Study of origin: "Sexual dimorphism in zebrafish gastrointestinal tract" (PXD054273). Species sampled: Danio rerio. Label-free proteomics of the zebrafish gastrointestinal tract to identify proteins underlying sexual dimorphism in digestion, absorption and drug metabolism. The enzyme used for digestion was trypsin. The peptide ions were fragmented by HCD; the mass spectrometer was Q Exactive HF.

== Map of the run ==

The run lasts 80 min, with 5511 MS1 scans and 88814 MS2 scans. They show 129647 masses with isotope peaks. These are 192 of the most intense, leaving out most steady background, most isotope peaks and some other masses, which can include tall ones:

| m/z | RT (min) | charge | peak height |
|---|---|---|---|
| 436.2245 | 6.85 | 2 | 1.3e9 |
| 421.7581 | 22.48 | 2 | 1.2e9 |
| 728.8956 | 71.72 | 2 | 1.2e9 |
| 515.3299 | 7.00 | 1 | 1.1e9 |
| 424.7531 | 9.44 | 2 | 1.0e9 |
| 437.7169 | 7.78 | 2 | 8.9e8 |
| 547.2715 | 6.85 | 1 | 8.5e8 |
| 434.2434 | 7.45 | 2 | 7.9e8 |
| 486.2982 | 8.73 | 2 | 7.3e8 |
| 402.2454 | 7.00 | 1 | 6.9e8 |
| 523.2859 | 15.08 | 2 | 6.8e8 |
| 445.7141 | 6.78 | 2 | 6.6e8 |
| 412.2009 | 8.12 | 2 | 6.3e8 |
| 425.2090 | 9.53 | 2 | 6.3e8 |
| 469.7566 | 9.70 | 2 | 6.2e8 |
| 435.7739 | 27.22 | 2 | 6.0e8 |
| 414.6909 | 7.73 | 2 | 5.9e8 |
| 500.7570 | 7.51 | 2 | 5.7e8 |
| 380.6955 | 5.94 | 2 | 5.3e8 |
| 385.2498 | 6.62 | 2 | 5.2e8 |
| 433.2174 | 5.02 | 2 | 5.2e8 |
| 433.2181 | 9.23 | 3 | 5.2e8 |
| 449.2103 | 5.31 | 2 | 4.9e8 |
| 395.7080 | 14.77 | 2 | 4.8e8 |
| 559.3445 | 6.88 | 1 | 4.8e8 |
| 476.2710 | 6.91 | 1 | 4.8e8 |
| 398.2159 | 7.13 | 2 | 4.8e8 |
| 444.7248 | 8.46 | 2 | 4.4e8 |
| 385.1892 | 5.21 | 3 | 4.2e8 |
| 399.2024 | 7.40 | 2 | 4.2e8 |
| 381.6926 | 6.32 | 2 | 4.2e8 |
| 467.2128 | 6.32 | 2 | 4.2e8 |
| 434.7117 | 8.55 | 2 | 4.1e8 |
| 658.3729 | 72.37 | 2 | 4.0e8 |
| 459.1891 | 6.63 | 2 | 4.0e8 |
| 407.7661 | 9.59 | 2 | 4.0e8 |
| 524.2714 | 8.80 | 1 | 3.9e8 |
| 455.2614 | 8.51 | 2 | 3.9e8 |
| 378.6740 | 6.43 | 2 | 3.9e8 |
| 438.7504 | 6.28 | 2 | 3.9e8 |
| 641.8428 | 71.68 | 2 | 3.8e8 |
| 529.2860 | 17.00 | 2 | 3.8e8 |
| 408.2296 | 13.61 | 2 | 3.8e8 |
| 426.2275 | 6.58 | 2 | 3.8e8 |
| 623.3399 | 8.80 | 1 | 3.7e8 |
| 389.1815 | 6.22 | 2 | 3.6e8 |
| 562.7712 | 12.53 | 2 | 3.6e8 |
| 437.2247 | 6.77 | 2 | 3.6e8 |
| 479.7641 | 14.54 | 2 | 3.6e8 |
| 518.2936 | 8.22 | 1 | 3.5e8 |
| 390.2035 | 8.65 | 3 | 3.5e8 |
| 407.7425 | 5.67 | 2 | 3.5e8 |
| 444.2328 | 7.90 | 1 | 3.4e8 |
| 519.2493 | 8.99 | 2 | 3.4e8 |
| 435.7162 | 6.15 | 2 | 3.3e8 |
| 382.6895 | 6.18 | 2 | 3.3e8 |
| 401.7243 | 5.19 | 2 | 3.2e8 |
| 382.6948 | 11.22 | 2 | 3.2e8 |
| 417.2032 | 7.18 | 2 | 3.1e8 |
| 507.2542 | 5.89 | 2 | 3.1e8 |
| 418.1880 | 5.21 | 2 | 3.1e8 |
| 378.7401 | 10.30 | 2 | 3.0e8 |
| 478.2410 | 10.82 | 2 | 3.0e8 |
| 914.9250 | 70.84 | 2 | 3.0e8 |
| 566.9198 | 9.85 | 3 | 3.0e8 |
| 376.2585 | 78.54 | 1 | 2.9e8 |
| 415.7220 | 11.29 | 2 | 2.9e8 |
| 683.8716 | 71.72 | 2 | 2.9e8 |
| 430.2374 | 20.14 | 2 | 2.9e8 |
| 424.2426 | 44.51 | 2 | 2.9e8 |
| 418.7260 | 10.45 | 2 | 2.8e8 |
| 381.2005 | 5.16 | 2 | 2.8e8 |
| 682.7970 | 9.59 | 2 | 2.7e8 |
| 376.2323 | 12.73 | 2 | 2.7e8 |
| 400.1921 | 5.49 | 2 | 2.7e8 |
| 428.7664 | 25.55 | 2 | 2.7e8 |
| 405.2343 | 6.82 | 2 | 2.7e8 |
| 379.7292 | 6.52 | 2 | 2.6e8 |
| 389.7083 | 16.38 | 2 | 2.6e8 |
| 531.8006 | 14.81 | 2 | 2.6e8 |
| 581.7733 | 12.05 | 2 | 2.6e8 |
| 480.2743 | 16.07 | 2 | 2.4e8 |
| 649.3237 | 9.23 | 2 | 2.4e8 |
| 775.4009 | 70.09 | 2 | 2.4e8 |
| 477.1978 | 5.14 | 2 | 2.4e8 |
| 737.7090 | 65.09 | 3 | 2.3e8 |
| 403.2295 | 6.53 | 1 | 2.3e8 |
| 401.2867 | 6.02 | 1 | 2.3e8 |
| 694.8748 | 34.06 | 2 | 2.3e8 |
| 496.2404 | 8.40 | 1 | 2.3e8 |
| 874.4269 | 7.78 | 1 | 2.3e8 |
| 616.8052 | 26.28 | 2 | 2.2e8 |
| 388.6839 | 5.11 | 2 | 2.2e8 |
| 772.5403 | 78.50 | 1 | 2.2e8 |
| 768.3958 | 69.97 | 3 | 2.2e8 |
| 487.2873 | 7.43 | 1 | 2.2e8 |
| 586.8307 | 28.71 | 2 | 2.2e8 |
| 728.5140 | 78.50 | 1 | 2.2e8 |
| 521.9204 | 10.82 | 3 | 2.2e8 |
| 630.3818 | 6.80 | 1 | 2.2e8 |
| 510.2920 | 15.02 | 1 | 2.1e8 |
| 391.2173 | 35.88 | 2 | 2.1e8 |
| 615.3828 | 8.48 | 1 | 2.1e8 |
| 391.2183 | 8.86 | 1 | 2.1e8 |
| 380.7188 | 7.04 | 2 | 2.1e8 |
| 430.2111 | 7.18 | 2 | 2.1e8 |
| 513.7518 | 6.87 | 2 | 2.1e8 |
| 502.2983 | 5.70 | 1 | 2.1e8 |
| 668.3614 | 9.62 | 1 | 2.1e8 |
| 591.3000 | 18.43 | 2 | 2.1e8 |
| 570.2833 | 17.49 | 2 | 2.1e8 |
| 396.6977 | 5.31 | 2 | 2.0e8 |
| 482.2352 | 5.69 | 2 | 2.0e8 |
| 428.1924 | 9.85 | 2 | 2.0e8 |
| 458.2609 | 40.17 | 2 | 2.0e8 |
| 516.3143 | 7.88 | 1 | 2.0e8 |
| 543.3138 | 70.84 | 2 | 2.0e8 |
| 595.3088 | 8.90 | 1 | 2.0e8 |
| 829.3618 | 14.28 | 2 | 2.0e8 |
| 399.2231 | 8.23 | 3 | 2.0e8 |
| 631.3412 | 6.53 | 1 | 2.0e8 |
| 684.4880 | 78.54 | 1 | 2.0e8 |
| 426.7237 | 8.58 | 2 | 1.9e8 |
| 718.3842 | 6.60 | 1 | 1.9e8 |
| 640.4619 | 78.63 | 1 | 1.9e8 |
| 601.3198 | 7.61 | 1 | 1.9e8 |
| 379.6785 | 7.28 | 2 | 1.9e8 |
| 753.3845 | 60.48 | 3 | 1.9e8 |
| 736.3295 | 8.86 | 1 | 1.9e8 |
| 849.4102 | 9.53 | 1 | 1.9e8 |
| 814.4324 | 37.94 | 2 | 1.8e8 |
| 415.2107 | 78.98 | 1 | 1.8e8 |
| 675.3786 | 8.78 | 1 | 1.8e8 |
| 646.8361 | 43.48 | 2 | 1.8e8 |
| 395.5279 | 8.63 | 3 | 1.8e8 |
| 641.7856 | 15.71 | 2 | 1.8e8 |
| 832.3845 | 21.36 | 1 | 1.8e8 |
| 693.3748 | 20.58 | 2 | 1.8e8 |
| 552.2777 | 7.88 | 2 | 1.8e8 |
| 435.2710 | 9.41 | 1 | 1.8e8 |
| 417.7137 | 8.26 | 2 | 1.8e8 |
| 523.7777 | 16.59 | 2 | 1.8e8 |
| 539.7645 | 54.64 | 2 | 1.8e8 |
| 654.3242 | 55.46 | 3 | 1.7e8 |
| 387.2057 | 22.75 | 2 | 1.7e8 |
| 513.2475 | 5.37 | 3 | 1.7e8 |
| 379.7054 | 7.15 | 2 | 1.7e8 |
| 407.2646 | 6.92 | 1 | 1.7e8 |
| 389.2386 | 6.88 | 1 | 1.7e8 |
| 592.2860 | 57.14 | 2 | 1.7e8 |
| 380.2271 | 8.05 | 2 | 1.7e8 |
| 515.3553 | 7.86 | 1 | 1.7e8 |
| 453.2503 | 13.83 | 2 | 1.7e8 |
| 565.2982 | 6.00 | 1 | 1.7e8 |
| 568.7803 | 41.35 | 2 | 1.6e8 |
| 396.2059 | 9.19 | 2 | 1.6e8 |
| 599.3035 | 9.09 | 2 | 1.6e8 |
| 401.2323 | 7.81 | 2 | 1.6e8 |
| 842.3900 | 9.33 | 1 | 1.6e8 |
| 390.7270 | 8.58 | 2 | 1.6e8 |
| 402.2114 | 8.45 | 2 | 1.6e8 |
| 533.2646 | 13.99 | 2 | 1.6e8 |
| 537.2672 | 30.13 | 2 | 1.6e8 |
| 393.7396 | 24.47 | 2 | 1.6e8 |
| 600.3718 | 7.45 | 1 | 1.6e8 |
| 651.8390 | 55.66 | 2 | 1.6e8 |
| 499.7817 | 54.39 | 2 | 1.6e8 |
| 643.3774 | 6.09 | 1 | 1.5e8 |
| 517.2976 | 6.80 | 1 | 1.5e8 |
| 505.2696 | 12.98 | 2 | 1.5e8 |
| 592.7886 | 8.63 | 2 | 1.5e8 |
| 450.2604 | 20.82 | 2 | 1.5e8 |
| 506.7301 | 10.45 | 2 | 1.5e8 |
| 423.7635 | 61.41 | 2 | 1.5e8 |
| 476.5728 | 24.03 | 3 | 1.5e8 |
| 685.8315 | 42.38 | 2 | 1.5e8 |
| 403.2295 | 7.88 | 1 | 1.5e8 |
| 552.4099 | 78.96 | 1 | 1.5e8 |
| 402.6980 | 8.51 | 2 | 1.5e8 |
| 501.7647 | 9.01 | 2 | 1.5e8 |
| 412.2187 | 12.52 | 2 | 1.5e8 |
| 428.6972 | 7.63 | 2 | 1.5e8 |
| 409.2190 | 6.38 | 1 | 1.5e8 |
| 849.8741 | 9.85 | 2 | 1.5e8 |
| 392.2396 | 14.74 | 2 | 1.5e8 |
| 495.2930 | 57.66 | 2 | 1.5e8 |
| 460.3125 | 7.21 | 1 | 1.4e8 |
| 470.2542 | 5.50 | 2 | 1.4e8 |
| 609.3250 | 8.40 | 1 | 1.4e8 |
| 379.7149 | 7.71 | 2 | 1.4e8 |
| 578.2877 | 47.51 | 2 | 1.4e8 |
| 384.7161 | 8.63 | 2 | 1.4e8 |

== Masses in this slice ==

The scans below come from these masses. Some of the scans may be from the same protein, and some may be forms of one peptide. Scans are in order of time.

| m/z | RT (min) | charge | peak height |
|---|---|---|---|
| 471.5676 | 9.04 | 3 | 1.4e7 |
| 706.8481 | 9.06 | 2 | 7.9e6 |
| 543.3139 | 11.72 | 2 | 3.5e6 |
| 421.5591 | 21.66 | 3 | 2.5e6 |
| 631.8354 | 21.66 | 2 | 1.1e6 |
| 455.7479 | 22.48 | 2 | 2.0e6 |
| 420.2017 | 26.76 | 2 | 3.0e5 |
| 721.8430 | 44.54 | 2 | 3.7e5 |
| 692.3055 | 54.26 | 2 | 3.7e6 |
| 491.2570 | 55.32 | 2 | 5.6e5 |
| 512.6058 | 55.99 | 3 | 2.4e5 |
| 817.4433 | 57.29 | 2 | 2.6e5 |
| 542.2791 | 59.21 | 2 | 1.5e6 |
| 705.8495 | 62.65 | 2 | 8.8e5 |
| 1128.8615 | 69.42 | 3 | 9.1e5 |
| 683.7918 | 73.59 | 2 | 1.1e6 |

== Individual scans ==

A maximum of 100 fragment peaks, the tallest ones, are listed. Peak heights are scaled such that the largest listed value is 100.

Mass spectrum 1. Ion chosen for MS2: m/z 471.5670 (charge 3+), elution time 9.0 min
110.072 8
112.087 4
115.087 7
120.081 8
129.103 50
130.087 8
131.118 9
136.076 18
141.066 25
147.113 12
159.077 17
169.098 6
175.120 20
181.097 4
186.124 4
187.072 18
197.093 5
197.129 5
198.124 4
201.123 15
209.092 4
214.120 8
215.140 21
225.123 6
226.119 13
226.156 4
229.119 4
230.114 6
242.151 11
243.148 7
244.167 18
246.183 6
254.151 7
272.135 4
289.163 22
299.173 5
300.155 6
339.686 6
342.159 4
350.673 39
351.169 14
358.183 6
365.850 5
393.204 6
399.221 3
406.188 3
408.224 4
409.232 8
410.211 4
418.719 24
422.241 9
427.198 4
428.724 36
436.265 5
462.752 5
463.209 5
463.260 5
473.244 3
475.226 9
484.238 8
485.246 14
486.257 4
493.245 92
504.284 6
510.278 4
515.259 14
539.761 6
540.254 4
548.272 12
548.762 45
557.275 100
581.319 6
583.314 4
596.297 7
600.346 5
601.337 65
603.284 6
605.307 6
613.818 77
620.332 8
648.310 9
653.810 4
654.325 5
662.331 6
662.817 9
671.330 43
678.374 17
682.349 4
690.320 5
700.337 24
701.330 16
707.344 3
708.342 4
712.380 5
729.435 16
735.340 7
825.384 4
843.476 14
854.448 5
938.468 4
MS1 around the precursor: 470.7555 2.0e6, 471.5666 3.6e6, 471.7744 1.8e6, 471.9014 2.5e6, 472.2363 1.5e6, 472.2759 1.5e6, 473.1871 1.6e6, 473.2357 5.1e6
Possible sequences:
1. ADLQEANRPENR 99%
From: Acid phosphatase type 7 (acp7, A5D6U8)
Peak identities: 112.087 (R-NH3 immonium) | 159.077 (a2) | 175.120 (y1) | 187.072 (b2) | 201.123 (internal-DL-CO) | 229.119 (internal-DL) | 242.151 (internal-LQ) | 272.135 (y2-NH3) | 289.163 (y2) | 300.155 (b3) | 393.204 (y6²⁺) | 428.724 (y7²⁺) | 484.238 (y8-H2O²⁺) | 493.245 (y8²⁺) | 515.259 (y4) | 548.272 (y9-H2O²⁺) | 548.762 (y9-NH3²⁺) | 557.275 (y9²⁺) | 605.307 (y10-NH3²⁺) | 613.818 (y10²⁺) | 662.331 (y11-H2O²⁺) | 662.817 (y11-NH3²⁺) | 671.330 (y11²⁺)
Another precursor seems to contribute: VNKPPYPK/2 at m/z 471.77, with 147.113 (y1) | 214.120 (b2) | 244.167 (y2) | 504.284 (y4) | 601.337 (y5) | 729.435 (y6) | 843.476 (y7)

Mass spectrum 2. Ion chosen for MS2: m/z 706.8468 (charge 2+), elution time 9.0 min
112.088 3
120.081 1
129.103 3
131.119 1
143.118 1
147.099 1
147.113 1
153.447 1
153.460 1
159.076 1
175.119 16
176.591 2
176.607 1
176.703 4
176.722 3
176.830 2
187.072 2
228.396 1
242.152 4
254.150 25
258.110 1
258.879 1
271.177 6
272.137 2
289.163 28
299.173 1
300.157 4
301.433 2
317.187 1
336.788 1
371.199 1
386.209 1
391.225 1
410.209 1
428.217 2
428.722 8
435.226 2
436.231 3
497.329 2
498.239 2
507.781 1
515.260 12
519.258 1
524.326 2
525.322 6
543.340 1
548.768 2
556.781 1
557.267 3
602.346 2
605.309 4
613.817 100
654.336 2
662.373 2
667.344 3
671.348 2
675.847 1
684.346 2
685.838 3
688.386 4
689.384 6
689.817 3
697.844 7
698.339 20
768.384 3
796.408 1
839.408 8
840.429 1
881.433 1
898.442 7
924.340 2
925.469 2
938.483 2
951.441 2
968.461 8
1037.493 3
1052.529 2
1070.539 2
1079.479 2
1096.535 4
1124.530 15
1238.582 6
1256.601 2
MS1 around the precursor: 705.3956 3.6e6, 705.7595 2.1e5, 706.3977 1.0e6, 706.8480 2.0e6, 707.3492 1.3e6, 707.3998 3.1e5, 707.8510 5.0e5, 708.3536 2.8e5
Same neutral mass as scan 1, at another charge and at about the same time. Recurring here: scan 1's b2, b3, y1, y2, y4, y7²⁺ and y10²⁺.
Possible sequences:
1. ADLQEANRPENR 99%
From: Acid phosphatase type 7 (acp7, A5D6U8)
Peak identities: 112.088 (R-NH3 immonium) | 159.076 (a2) | 175.119 (y1) | 187.072 (b2) | 242.152 (internal-LQ) | 258.110 (internal-QE) | 272.137 (y2-NH3) | 289.163 (y2) | 300.157 (b3) | 410.209 (b4-H2O) | 428.217 (b4) | 428.722 (y7²⁺) | 515.260 (y4) | 548.768 (y9-NH3²⁺) | 605.309 (y10-NH3²⁺) | 613.817 (y10²⁺) | 654.336 (y5-NH3) | 697.844 (prec-H2O²⁺) | 698.339 (prec-NH3²⁺) | 768.384 (y6-NH3) | 839.408 (y7-NH3) | 898.442 (b8) | 968.461 (y8-NH3) | 1096.535 (a10) | 1124.530 (b10) | 1238.582 (b11)

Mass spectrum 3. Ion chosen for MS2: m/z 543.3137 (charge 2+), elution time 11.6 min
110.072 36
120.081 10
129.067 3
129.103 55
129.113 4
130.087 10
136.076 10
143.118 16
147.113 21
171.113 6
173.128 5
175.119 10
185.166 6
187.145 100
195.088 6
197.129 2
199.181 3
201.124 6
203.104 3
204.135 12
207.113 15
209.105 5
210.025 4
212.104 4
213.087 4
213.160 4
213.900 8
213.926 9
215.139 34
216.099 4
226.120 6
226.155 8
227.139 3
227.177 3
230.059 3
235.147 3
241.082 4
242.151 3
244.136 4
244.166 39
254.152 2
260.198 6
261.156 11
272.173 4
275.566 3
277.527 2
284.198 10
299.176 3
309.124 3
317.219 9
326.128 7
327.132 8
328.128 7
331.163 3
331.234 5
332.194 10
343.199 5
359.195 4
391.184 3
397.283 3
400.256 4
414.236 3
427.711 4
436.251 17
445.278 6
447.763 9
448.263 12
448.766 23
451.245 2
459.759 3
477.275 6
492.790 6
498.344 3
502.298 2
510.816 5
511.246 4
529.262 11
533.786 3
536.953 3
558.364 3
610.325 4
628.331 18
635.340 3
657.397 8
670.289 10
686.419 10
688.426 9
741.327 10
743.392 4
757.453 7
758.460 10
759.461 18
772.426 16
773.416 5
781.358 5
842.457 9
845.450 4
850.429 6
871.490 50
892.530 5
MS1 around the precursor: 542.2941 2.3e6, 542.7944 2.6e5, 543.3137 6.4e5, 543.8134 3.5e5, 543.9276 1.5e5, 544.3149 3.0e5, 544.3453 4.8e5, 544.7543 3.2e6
Possible sequences:
1. TIVDKEGVPK 99%
From: Eukaryotic translation initiation factor 3 subunit C (eif3c, Q6PFQ2)
Peak identities: 129.103 (y1-H2O) | 130.087 (y1-NH3) | 147.113 (y1) | 187.145 (a2) | 197.129 (b2-H2O) | 215.139 (b2) | 226.155 (y2-H2O) | 227.139 (y2-NH3) | 244.166 (y2) | 254.152 (internal-GVP) | 343.199 (internal-VDK) | 400.256 (y4) | 414.236 (internal-KEGV) | 436.251 (y8²⁺) | 492.790 (y9²⁺) | 657.397 (y6) | 743.392 (b7) | 772.426 (y7) | 842.457 (b8) | 871.490 (y8)

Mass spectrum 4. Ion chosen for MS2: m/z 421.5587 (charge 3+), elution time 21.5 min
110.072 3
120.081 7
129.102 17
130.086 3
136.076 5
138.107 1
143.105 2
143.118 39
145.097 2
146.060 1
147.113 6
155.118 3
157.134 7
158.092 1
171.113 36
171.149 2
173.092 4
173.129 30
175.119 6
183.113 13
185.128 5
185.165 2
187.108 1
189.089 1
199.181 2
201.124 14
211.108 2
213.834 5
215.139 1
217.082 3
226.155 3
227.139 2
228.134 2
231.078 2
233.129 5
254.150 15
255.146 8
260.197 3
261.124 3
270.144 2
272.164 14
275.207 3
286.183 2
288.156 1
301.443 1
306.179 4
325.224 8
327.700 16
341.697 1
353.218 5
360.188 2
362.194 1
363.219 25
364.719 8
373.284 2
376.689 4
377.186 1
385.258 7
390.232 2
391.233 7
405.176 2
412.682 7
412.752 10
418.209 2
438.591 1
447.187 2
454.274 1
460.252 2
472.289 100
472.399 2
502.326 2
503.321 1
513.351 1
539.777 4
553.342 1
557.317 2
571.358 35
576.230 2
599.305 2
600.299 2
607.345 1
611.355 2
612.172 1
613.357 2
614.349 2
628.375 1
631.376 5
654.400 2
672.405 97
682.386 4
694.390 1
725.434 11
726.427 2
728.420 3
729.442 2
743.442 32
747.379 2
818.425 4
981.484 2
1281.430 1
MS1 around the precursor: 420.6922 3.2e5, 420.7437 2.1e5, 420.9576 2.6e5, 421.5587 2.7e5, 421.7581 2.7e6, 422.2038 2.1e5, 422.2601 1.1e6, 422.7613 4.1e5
Possible sequences:
1. LAPYADEIDKK 90%
From: Isovaleryl-CoA dehydrogenase, mitochondrial (ivd, Q7ZTH9)
Peak identities: 129.102 (y1-H2O) | 130.086 (y1-NH3) | 136.076 (Y immonium) | 138.107 (y2²⁺) | 147.113 (y1) | 157.134 (a2) | 185.128 (b2) | 187.108 (y3-NH3²⁺) | 275.207 (y2) | 390.232 (y3) | 503.321 (y4) | 539.777 (y9²⁺) | 614.349 (y5-H2O) | 747.379 (y6) | 818.425 (y7) | 981.484 (y8)

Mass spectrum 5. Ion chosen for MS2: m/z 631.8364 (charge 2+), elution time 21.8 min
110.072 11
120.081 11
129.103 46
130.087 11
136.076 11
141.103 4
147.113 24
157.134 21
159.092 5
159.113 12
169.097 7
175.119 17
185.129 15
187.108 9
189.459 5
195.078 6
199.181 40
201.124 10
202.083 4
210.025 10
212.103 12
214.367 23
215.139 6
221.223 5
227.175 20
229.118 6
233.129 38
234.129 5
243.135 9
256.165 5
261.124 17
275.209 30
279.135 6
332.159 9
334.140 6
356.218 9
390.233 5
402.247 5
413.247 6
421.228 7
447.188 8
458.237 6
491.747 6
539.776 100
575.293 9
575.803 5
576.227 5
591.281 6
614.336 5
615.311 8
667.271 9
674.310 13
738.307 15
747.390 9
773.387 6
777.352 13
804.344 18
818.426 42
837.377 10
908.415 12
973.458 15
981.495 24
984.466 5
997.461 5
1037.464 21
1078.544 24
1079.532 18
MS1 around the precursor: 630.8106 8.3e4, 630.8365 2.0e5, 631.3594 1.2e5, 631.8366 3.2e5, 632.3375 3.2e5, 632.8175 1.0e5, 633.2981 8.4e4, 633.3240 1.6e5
Same neutral mass as scan 4, at another charge and at about the same time. Recurring here: that scan's b2, y1, y2, y3, y6, y7, y8 and y9²⁺.
Possible sequences:
1. LAPYADEIDKK 99%
From: Isovaleryl-CoA dehydrogenase, mitochondrial (ivd, Q7ZTH9)
Peak identities: 129.103 (y1-H2O) | 130.087 (y1-NH3) | 136.076 (Y immonium) | 147.113 (y1) | 157.134 (a2) | 185.129 (b2) | 275.209 (y2) | 332.159 (internal-APY) | 390.233 (y3) | 447.188 (internal-PYAD) | 539.776 (y9²⁺) | 575.293 (y10²⁺) | 576.227 (internal-PYADE) | 747.390 (y6) | 818.426 (y7) | 981.495 (y8) | 1078.544 (y9)

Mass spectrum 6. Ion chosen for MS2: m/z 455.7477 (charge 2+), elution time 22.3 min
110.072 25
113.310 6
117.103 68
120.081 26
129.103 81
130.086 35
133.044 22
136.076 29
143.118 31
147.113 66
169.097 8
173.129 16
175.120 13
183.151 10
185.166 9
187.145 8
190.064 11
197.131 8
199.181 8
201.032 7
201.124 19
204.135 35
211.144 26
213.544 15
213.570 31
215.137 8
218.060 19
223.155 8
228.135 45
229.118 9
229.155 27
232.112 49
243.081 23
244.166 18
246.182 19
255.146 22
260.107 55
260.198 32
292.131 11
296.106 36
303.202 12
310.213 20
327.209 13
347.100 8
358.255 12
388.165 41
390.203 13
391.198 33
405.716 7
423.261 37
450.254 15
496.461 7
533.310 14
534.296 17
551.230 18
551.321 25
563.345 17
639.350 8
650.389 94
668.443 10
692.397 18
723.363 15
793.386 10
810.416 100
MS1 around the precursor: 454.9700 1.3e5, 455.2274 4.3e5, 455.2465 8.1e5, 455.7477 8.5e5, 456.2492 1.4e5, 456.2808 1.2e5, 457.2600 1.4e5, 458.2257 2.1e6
Possible sequences:
1. VC(+57.02)VQYLK isolated at M+1 99%
From: Solute carrier family 13 (Sodium-dependent dicarboxylate transporter), member 2 (slc13a2, Q6P3L2)
Peak identities: 129.103 (y1-H2O) | 130.086 (y1-NH3) | 133.044 (C(cam) immonium) | 136.076 (Y immonium) | 147.113 (y1) | 232.112 (a2) | 260.107 (b2) | 260.198 (y2) | 388.165 (internal-C(+57.02)VQ) | 391.198 (internal-VQY) | 405.716 (y6²⁺) | 423.261 (y3) | 533.310 (y4-H2O) | 534.296 (y4-NH3) | 551.230 (internal-C(+57.02)VQY) | 551.321 (y4) | 650.389 (y5) | 793.386 (y6-NH3) | 810.416 (y6)

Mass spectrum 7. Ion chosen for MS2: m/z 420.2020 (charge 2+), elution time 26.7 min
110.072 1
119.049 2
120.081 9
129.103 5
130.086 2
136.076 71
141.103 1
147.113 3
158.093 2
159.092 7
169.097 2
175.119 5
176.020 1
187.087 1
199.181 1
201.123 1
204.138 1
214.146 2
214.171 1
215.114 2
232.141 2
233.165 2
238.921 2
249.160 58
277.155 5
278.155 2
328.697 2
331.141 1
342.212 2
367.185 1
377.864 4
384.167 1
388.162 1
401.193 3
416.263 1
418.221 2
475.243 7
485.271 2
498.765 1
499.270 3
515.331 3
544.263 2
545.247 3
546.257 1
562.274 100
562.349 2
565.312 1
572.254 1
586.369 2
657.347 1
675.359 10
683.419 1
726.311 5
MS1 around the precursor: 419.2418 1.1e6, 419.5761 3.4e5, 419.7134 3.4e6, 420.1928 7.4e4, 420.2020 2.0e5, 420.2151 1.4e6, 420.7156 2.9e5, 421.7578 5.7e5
Possible sequences:
1. IGDEFMK 90%
From: Acid phosphatase type 7 (acp7, A5D6U8)
Peak identities: 120.081 (F immonium) | 129.103 (y1-H2O) | 130.086 (y1-NH3) | 147.113 (y1) | 278.155 (y2) | 726.311 (y6)

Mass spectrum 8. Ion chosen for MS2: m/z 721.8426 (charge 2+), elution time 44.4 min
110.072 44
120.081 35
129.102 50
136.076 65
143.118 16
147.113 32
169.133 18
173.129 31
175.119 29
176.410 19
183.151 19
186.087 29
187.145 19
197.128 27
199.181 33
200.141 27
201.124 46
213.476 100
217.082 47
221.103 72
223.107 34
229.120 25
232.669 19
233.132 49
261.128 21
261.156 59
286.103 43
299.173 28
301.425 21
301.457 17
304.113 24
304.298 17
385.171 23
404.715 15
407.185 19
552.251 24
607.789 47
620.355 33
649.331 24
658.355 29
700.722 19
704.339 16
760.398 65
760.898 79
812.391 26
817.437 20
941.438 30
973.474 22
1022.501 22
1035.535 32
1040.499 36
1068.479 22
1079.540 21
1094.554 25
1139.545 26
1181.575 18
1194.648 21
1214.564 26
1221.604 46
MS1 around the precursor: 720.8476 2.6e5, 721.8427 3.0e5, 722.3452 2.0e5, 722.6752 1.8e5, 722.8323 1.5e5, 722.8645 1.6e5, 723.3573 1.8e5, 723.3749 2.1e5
Possible sequences:
1. TDSVVEYGLW(+31.99)GGK 85%
From: Acid phosphatase type 7 (acp7, A5D6U8)
Peak identities: 129.102 (y1-H2O) | 136.076 (Y immonium) | 147.113 (y1) | 217.082 (b2) | 261.156 (y3) | 286.103 (b3-H2O) | 304.113 (b3) | 385.171 (b4-H2O) | 649.331 (y6) | 812.391 (y7) | 941.438 (y8) | 1022.501 (y9-H2O) | 1040.499 (y9)

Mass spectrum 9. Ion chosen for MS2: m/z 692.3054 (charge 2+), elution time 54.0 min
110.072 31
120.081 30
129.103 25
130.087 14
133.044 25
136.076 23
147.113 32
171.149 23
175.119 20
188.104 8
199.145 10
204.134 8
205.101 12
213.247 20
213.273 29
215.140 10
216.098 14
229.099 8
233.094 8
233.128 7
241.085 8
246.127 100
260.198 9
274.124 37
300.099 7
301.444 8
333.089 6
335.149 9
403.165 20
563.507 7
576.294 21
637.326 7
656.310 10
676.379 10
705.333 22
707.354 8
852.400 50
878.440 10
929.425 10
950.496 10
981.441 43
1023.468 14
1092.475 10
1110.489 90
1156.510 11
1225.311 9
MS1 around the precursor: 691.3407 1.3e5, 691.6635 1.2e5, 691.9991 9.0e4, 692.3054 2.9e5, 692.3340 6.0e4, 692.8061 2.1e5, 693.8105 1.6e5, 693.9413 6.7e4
Possible sequences:
1. C(+57.02)LEEFEQLC(+57.02)R 99%
From: Eukaryotic translation initiation factor 3 subunit C (eif3c, Q6PFQ2)
Peak identities: 120.081 (F immonium) | 133.044 (a1) | 175.119 (y1) | 246.127 (a2) | 274.124 (b2) | 335.149 (y2) | 403.165 (b3) | 576.294 (y4) | 705.333 (y5) | 852.400 (y6) | 981.441 (y7) | 1092.475 (y8-H2O) | 1110.489 (y8)

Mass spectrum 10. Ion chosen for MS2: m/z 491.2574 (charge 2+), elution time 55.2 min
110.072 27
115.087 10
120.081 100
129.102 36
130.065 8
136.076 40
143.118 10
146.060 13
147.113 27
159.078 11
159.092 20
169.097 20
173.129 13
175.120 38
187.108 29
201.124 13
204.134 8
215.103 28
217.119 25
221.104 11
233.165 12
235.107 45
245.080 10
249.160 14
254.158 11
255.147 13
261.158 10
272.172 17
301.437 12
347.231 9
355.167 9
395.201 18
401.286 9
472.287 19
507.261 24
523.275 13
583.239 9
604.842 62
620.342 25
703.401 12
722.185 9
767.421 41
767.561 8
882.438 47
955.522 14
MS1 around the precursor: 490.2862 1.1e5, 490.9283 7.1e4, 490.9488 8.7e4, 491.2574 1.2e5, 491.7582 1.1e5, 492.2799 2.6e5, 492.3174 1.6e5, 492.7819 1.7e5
Possible sequences:
1. VDFLC(+57.02)SIK 99%
From: Solute carrier family 13 (Sodium-dependent dicarboxylate transporter), member 2 (slc13a2, Q6P3L2)
Peak identities: 120.081 (F immonium) | 129.102 (y1-H2O) | 147.113 (y1) | 187.108 (a2) | 215.103 (b2) | 347.231 (y3) | 507.261 (y4) | 620.342 (y5) | 767.421 (y6) | 882.438 (y7)

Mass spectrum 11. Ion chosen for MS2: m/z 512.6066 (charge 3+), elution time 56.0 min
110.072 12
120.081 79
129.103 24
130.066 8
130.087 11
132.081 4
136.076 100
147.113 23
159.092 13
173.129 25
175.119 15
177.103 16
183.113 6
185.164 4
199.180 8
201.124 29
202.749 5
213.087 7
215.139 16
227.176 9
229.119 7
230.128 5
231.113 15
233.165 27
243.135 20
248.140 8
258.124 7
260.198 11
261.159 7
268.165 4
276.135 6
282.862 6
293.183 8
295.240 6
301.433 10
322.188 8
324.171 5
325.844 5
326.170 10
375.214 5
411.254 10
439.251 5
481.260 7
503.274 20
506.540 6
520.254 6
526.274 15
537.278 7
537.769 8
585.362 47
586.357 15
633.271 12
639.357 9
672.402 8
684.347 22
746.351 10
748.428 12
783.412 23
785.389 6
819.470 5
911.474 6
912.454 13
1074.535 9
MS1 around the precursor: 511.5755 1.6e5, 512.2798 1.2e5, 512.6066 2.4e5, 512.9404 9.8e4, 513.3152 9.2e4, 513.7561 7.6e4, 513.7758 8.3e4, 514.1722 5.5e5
Possible sequences:
1. FLSIYGSQIDVHR isolated at M+1 90%
From: Isochorismatase domain-containing protein 1 (isoc1, Q08C33)
Peak identities: 110.072 (H immonium) | 120.081 (F immonium) | 136.076 (Y immonium) | 175.119 (y1) | 233.165 (a2) | 261.159 (b2) | 411.254 (y3) | 526.274 (y4) | 537.769 (y9²⁺) | 639.357 (y5) | 911.474 (y8) | 1074.535 (y9)

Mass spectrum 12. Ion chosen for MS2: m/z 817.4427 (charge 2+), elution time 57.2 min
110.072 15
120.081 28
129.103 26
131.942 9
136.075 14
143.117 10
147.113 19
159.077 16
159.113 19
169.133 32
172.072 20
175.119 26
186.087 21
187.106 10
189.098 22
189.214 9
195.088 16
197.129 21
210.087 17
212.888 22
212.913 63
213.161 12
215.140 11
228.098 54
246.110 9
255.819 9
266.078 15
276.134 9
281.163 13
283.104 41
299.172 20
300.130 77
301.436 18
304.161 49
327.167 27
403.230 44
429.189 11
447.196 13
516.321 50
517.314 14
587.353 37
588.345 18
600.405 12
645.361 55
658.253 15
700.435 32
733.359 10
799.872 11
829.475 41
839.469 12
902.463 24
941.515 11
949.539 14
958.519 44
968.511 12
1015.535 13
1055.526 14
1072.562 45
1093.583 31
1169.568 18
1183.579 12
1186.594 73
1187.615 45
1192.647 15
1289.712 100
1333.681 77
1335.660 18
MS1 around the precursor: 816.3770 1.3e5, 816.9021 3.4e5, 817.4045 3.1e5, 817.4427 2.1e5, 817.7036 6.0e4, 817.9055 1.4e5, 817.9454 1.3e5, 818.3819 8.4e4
Possible sequences:
1. ASSVPVGSGYEVLIQK 98%
From: Isochorismatase domain-containing protein 1 (isoc1, Q08C33)
Peak identities: 129.103 (y1-H2O) | 136.075 (Y immonium) | 147.113 (y1) | 159.077 (b2) | 228.098 (b3-H2O) | 246.110 (b3) | 327.167 (b4-H2O) | 600.405 (y5) | 645.361 (y12²⁺) | 949.539 (y8) | 1093.583 (y10) | 1192.647 (y11) | 1289.712 (y12)
Another precursor seems to contribute: NGQFNNEELALVER/2 at m/z 816.90, with 172.072 (b2) | 175.119 (y1) | 300.130 (b3) | 304.161 (y2) | 403.230 (y3) | 447.196 (b4) | 587.353 (y5) | 700.435 (y6) | 829.475 (y7) | 958.519 (y8) | 1072.562 (y9) | 1333.681 (y11)

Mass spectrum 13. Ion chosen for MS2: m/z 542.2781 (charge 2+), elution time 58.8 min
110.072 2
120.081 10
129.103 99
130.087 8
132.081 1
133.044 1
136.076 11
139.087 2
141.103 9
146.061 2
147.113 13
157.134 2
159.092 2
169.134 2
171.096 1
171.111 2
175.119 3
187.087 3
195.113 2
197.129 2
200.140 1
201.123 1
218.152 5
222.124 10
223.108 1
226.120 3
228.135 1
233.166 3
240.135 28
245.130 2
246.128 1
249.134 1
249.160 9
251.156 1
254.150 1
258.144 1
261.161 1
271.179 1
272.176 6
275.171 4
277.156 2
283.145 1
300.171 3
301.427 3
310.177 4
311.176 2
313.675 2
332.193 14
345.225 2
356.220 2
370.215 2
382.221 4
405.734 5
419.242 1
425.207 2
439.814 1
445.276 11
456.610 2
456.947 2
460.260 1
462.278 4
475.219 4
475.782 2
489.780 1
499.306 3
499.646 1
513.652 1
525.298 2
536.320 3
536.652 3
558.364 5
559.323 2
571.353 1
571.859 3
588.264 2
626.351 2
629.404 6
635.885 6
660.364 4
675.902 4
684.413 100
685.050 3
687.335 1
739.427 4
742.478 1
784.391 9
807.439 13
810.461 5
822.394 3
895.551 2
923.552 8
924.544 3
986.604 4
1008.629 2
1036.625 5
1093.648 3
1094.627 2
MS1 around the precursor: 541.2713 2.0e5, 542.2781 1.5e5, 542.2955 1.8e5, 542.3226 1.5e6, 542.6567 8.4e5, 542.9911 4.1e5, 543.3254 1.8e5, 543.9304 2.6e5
Possible sequences:
1. LWPVYDYK 90%
From: Acid phosphatase type 7 (acp7, A5D6U8)
Peak identities: 129.103 (y1-H2O) | 130.087 (y1-NH3) | 136.076 (Y immonium) | 147.113 (y1) | 159.092 (W immonium) | 272.176 (a2) | 300.171 (b2) | 310.177 (y2) | 425.207 (y3) | 588.264 (y4) | 687.335 (y5) | 784.391 (y6)

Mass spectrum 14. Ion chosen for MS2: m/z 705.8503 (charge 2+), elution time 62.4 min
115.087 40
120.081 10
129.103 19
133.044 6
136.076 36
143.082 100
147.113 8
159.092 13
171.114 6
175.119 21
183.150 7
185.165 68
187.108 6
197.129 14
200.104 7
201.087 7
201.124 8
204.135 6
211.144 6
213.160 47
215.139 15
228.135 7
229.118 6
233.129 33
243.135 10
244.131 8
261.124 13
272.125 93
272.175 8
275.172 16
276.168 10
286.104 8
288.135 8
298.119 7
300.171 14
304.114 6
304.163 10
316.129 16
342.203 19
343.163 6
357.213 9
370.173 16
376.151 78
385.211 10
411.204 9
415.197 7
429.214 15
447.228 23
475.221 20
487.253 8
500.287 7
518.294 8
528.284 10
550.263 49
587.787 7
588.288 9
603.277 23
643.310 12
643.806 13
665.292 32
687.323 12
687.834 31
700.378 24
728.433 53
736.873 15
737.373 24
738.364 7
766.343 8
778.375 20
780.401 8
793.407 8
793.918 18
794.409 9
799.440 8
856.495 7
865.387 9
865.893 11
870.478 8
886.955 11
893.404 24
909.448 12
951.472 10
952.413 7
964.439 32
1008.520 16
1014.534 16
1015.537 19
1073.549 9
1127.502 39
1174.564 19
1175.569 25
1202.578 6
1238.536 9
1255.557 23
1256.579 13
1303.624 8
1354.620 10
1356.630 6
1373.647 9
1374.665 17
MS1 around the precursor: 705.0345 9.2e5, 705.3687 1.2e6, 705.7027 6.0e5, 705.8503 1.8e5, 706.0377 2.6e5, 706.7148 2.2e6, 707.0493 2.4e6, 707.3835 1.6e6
Relative to scan 8, the neutral mass is about 31.98 Da lighter. Shared peaks include that scan's b3 and y1. Moved by the same mass: scan 8's y7 to 780.401, y8 to 909.448, y9 to 1008.520.
Possible sequences:
1. TDSVVEYGLWGGK 90%
From: Acid phosphatase type 7 (acp7, A5D6U8)
Peak identities: 129.103 (y1-H2O) | 136.076 (Y immonium) | 147.113 (y1) | 159.092 (W immonium) | 187.108 (y2-NH3) | 204.135 (y2) | 244.131 (y3-NH3) | 286.104 (b3-H2O) | 304.114 (b3) | 447.228 (y4) | 780.401 (y7) | 909.448 (y8) | 1008.520 (y9)
Another precursor seems to contribute: LVEWLVAQC(+57.02)GSAVGRPDAGK/3 at m/z 705.03, with 213.160 (b2) | 275.172 (y3) | 342.203 (b3) | 487.253 (y5) | 528.284 (b4) | 700.378 (y7) | 799.440 (y8) | 870.478 (y9) | 1014.534 (y11) | 1174.564 (y12)

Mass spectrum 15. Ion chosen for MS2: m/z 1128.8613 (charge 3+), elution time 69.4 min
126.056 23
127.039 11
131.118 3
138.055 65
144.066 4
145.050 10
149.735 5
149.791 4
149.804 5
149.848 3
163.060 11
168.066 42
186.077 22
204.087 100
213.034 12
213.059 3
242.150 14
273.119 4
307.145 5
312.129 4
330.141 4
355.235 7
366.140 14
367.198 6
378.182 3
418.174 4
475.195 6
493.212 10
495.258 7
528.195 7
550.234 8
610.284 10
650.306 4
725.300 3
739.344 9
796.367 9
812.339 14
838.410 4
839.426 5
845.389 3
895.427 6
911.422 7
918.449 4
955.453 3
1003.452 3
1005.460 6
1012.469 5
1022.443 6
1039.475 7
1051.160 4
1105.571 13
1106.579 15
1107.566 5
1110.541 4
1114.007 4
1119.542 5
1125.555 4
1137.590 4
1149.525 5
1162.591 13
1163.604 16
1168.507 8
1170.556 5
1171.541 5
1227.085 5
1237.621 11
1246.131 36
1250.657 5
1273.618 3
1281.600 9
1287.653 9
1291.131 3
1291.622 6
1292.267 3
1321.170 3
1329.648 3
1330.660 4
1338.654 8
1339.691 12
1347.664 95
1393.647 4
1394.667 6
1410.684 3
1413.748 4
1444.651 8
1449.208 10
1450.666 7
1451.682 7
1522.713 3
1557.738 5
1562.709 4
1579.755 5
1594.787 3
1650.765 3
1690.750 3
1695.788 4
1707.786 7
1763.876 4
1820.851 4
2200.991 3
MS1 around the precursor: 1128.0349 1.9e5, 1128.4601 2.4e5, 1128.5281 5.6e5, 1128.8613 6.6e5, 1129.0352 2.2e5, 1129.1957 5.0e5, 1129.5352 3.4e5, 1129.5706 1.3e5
Possible sequences:
1. LQLIN(+892.32)NTHLYLEQVSDDQYGK isolated at M+1 90%
From: Acid phosphatase type 7 (acp7, A5D6U8)
Peak identities: 138.055 (ox HexNAc fragment) | 144.066 (ox HexNAc fragment) | 168.066 (ox HexNAc-2H2O) | 186.077 (ox HexNAc-H2O) | 204.087 (ox HexNAc) | 242.150 (b2) | 312.129 (internal-NNT-H2O) | 330.141 (internal-NNT) | 355.235 (b3) | 366.140 (ox HexHexNAc) | 367.198 (y3) | 495.258 (y4) | 528.195 (ox Hex2HexNAc) | 610.284 (y5) | 725.300 (y6) | 812.339 (y7) | 911.422 (y8) | 955.453 (y16²⁺) | 1003.452 (y17-H2O²⁺) | 1012.469 (y17²⁺) | 1022.443 (y9-NH3) | 1039.475 (y9) | 1125.555 (y19²⁺) | 1168.507 (y10) | 1246.131 (Y0²⁺) | 1281.600 (y11) | 1347.664 (Y1²⁺) | 1444.651 (y12) | 1449.208 (Y2²⁺) | 1557.738 (y13)

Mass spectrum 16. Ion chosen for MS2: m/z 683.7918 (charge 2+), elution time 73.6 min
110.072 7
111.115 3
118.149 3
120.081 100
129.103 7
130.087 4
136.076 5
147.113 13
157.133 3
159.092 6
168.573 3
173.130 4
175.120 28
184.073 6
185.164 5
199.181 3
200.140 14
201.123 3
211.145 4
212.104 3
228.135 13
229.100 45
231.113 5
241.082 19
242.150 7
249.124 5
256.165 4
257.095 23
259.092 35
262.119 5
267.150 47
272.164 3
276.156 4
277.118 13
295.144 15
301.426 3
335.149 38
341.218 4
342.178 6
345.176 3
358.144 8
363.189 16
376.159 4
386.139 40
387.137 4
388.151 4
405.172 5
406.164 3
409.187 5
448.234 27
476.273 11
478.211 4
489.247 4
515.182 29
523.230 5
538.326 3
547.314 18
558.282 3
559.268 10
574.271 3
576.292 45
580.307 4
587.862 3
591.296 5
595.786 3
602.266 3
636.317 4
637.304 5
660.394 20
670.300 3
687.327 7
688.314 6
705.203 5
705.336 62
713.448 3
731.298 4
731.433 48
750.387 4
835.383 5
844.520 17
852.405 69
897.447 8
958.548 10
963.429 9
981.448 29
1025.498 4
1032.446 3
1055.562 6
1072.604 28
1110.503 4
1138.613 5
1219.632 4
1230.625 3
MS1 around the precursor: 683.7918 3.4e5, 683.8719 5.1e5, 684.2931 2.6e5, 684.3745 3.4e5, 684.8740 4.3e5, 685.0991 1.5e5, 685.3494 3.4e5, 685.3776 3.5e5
Against scan 9, this peptide measures about 17.03 Da lighter. Recurring here: scan 9's y1, y2, y4, y5, y6 and y7. Shifted by that mass: scan 9's b2 to 257.095, b3 to 386.139.
Possible sequences:
1. C(+39.99)LEEFEQLC(+57.02)R 75%
From: Eukaryotic translation initiation factor 3 subunit C (eif3c, Q6PFQ2), if the peptide is right
Peak identities: 120.081 (F immonium) | 175.120 (y1) | 229.100 (a2) | 241.082 (internal-EE-H2O) | 242.150 (internal-QL) | 249.124 (internal-EF-CO) | 257.095 (b2) | 259.092 (internal-EE) | 277.118 (internal-EF) | 335.149 (y2) | 358.144 (a3) | 386.139 (b3) | 388.151 (internal-EEF-H2O) | 406.164 (internal-EEF) | 448.234 (y3) | 515.182 (b4) | 558.282 (y4-H2O) | 559.268 (y4-NH3) | 576.292 (y4) | 687.327 (y5-H2O) | 688.314 (y5-NH3) | 705.336 (y5) | 835.383 (y6-NH3) | 852.405 (y6) | 963.429 (y7-H2O) | 981.448 (y7) | 1032.446 (b8)

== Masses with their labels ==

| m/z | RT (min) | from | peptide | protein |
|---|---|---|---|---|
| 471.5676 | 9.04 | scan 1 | ADLQEANRPENR | acp7 |
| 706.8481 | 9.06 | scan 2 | ADLQEANRPENR | acp7 |
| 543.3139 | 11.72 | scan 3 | TIVDKEGVPK | eif3c |
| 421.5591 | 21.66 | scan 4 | LAPYADEIDKK | ivd |
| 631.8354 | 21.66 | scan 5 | LAPYADEIDKK | ivd |
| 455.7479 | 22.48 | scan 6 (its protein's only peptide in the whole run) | VC(+57.02)VQYLK isolated at M+1 | slc13a2 (rests on one peptide) |
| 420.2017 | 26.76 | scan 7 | IGDEFMK | acp7 |
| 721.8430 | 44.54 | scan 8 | TDSVVEYGLW(+31.99)GGK | acp7 |
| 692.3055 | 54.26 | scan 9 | C(+57.02)LEEFEQLC(+57.02)R | eif3c |
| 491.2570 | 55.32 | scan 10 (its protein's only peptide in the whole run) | VDFLC(+57.02)SIK | slc13a2 (rests on one peptide) |
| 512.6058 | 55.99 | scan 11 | FLSIYGSQIDVHR isolated at M+1 | isoc1 |
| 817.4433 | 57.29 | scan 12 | ASSVPVGSGYEVLIQK | isoc1 |
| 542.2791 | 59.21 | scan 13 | LWPVYDYK | acp7 |
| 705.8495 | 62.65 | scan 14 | TDSVVEYGLWGGK | acp7 |
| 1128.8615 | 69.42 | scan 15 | LQLIN(+892.32)NTHLYLEQVSDDQYGK isolated at M+1 | acp7 |
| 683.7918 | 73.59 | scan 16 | C(+39.99)LEEFEQLC(+57.02)R (uncertain) | eif3c, if the peptide is right |

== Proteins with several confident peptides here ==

- Scans 1, 2, 7, 8, 13, 14 and 15: 5 peptides of Acid phosphatase type 7 (acp7, A5D6U8). These scans cover residues 55-67, 181-187, 266-277, 345-352 and 405-425 of its 443 residues.
- Scans 3 and 9: 2 peptides of Eukaryotic translation initiation factor 3 subunit C (eif3c, Q6PFQ2). These scans cover residues 79-88 and 95-104 of its 926 residues. Scan 16 may belong here too.
- Scans 6 and 10: 2 peptides of Solute carrier family 13 (Sodium-dependent dicarboxylate transporter), member 2 (slc13a2, Q6P3L2). These scans cover residues 83-89 and 400-407 of its 613 residues.
- Scans 11 and 12: 2 peptides of Isochorismatase domain-containing protein 1 (isoc1, Q08C33). These scans cover residues 23-51 of its 283 residues.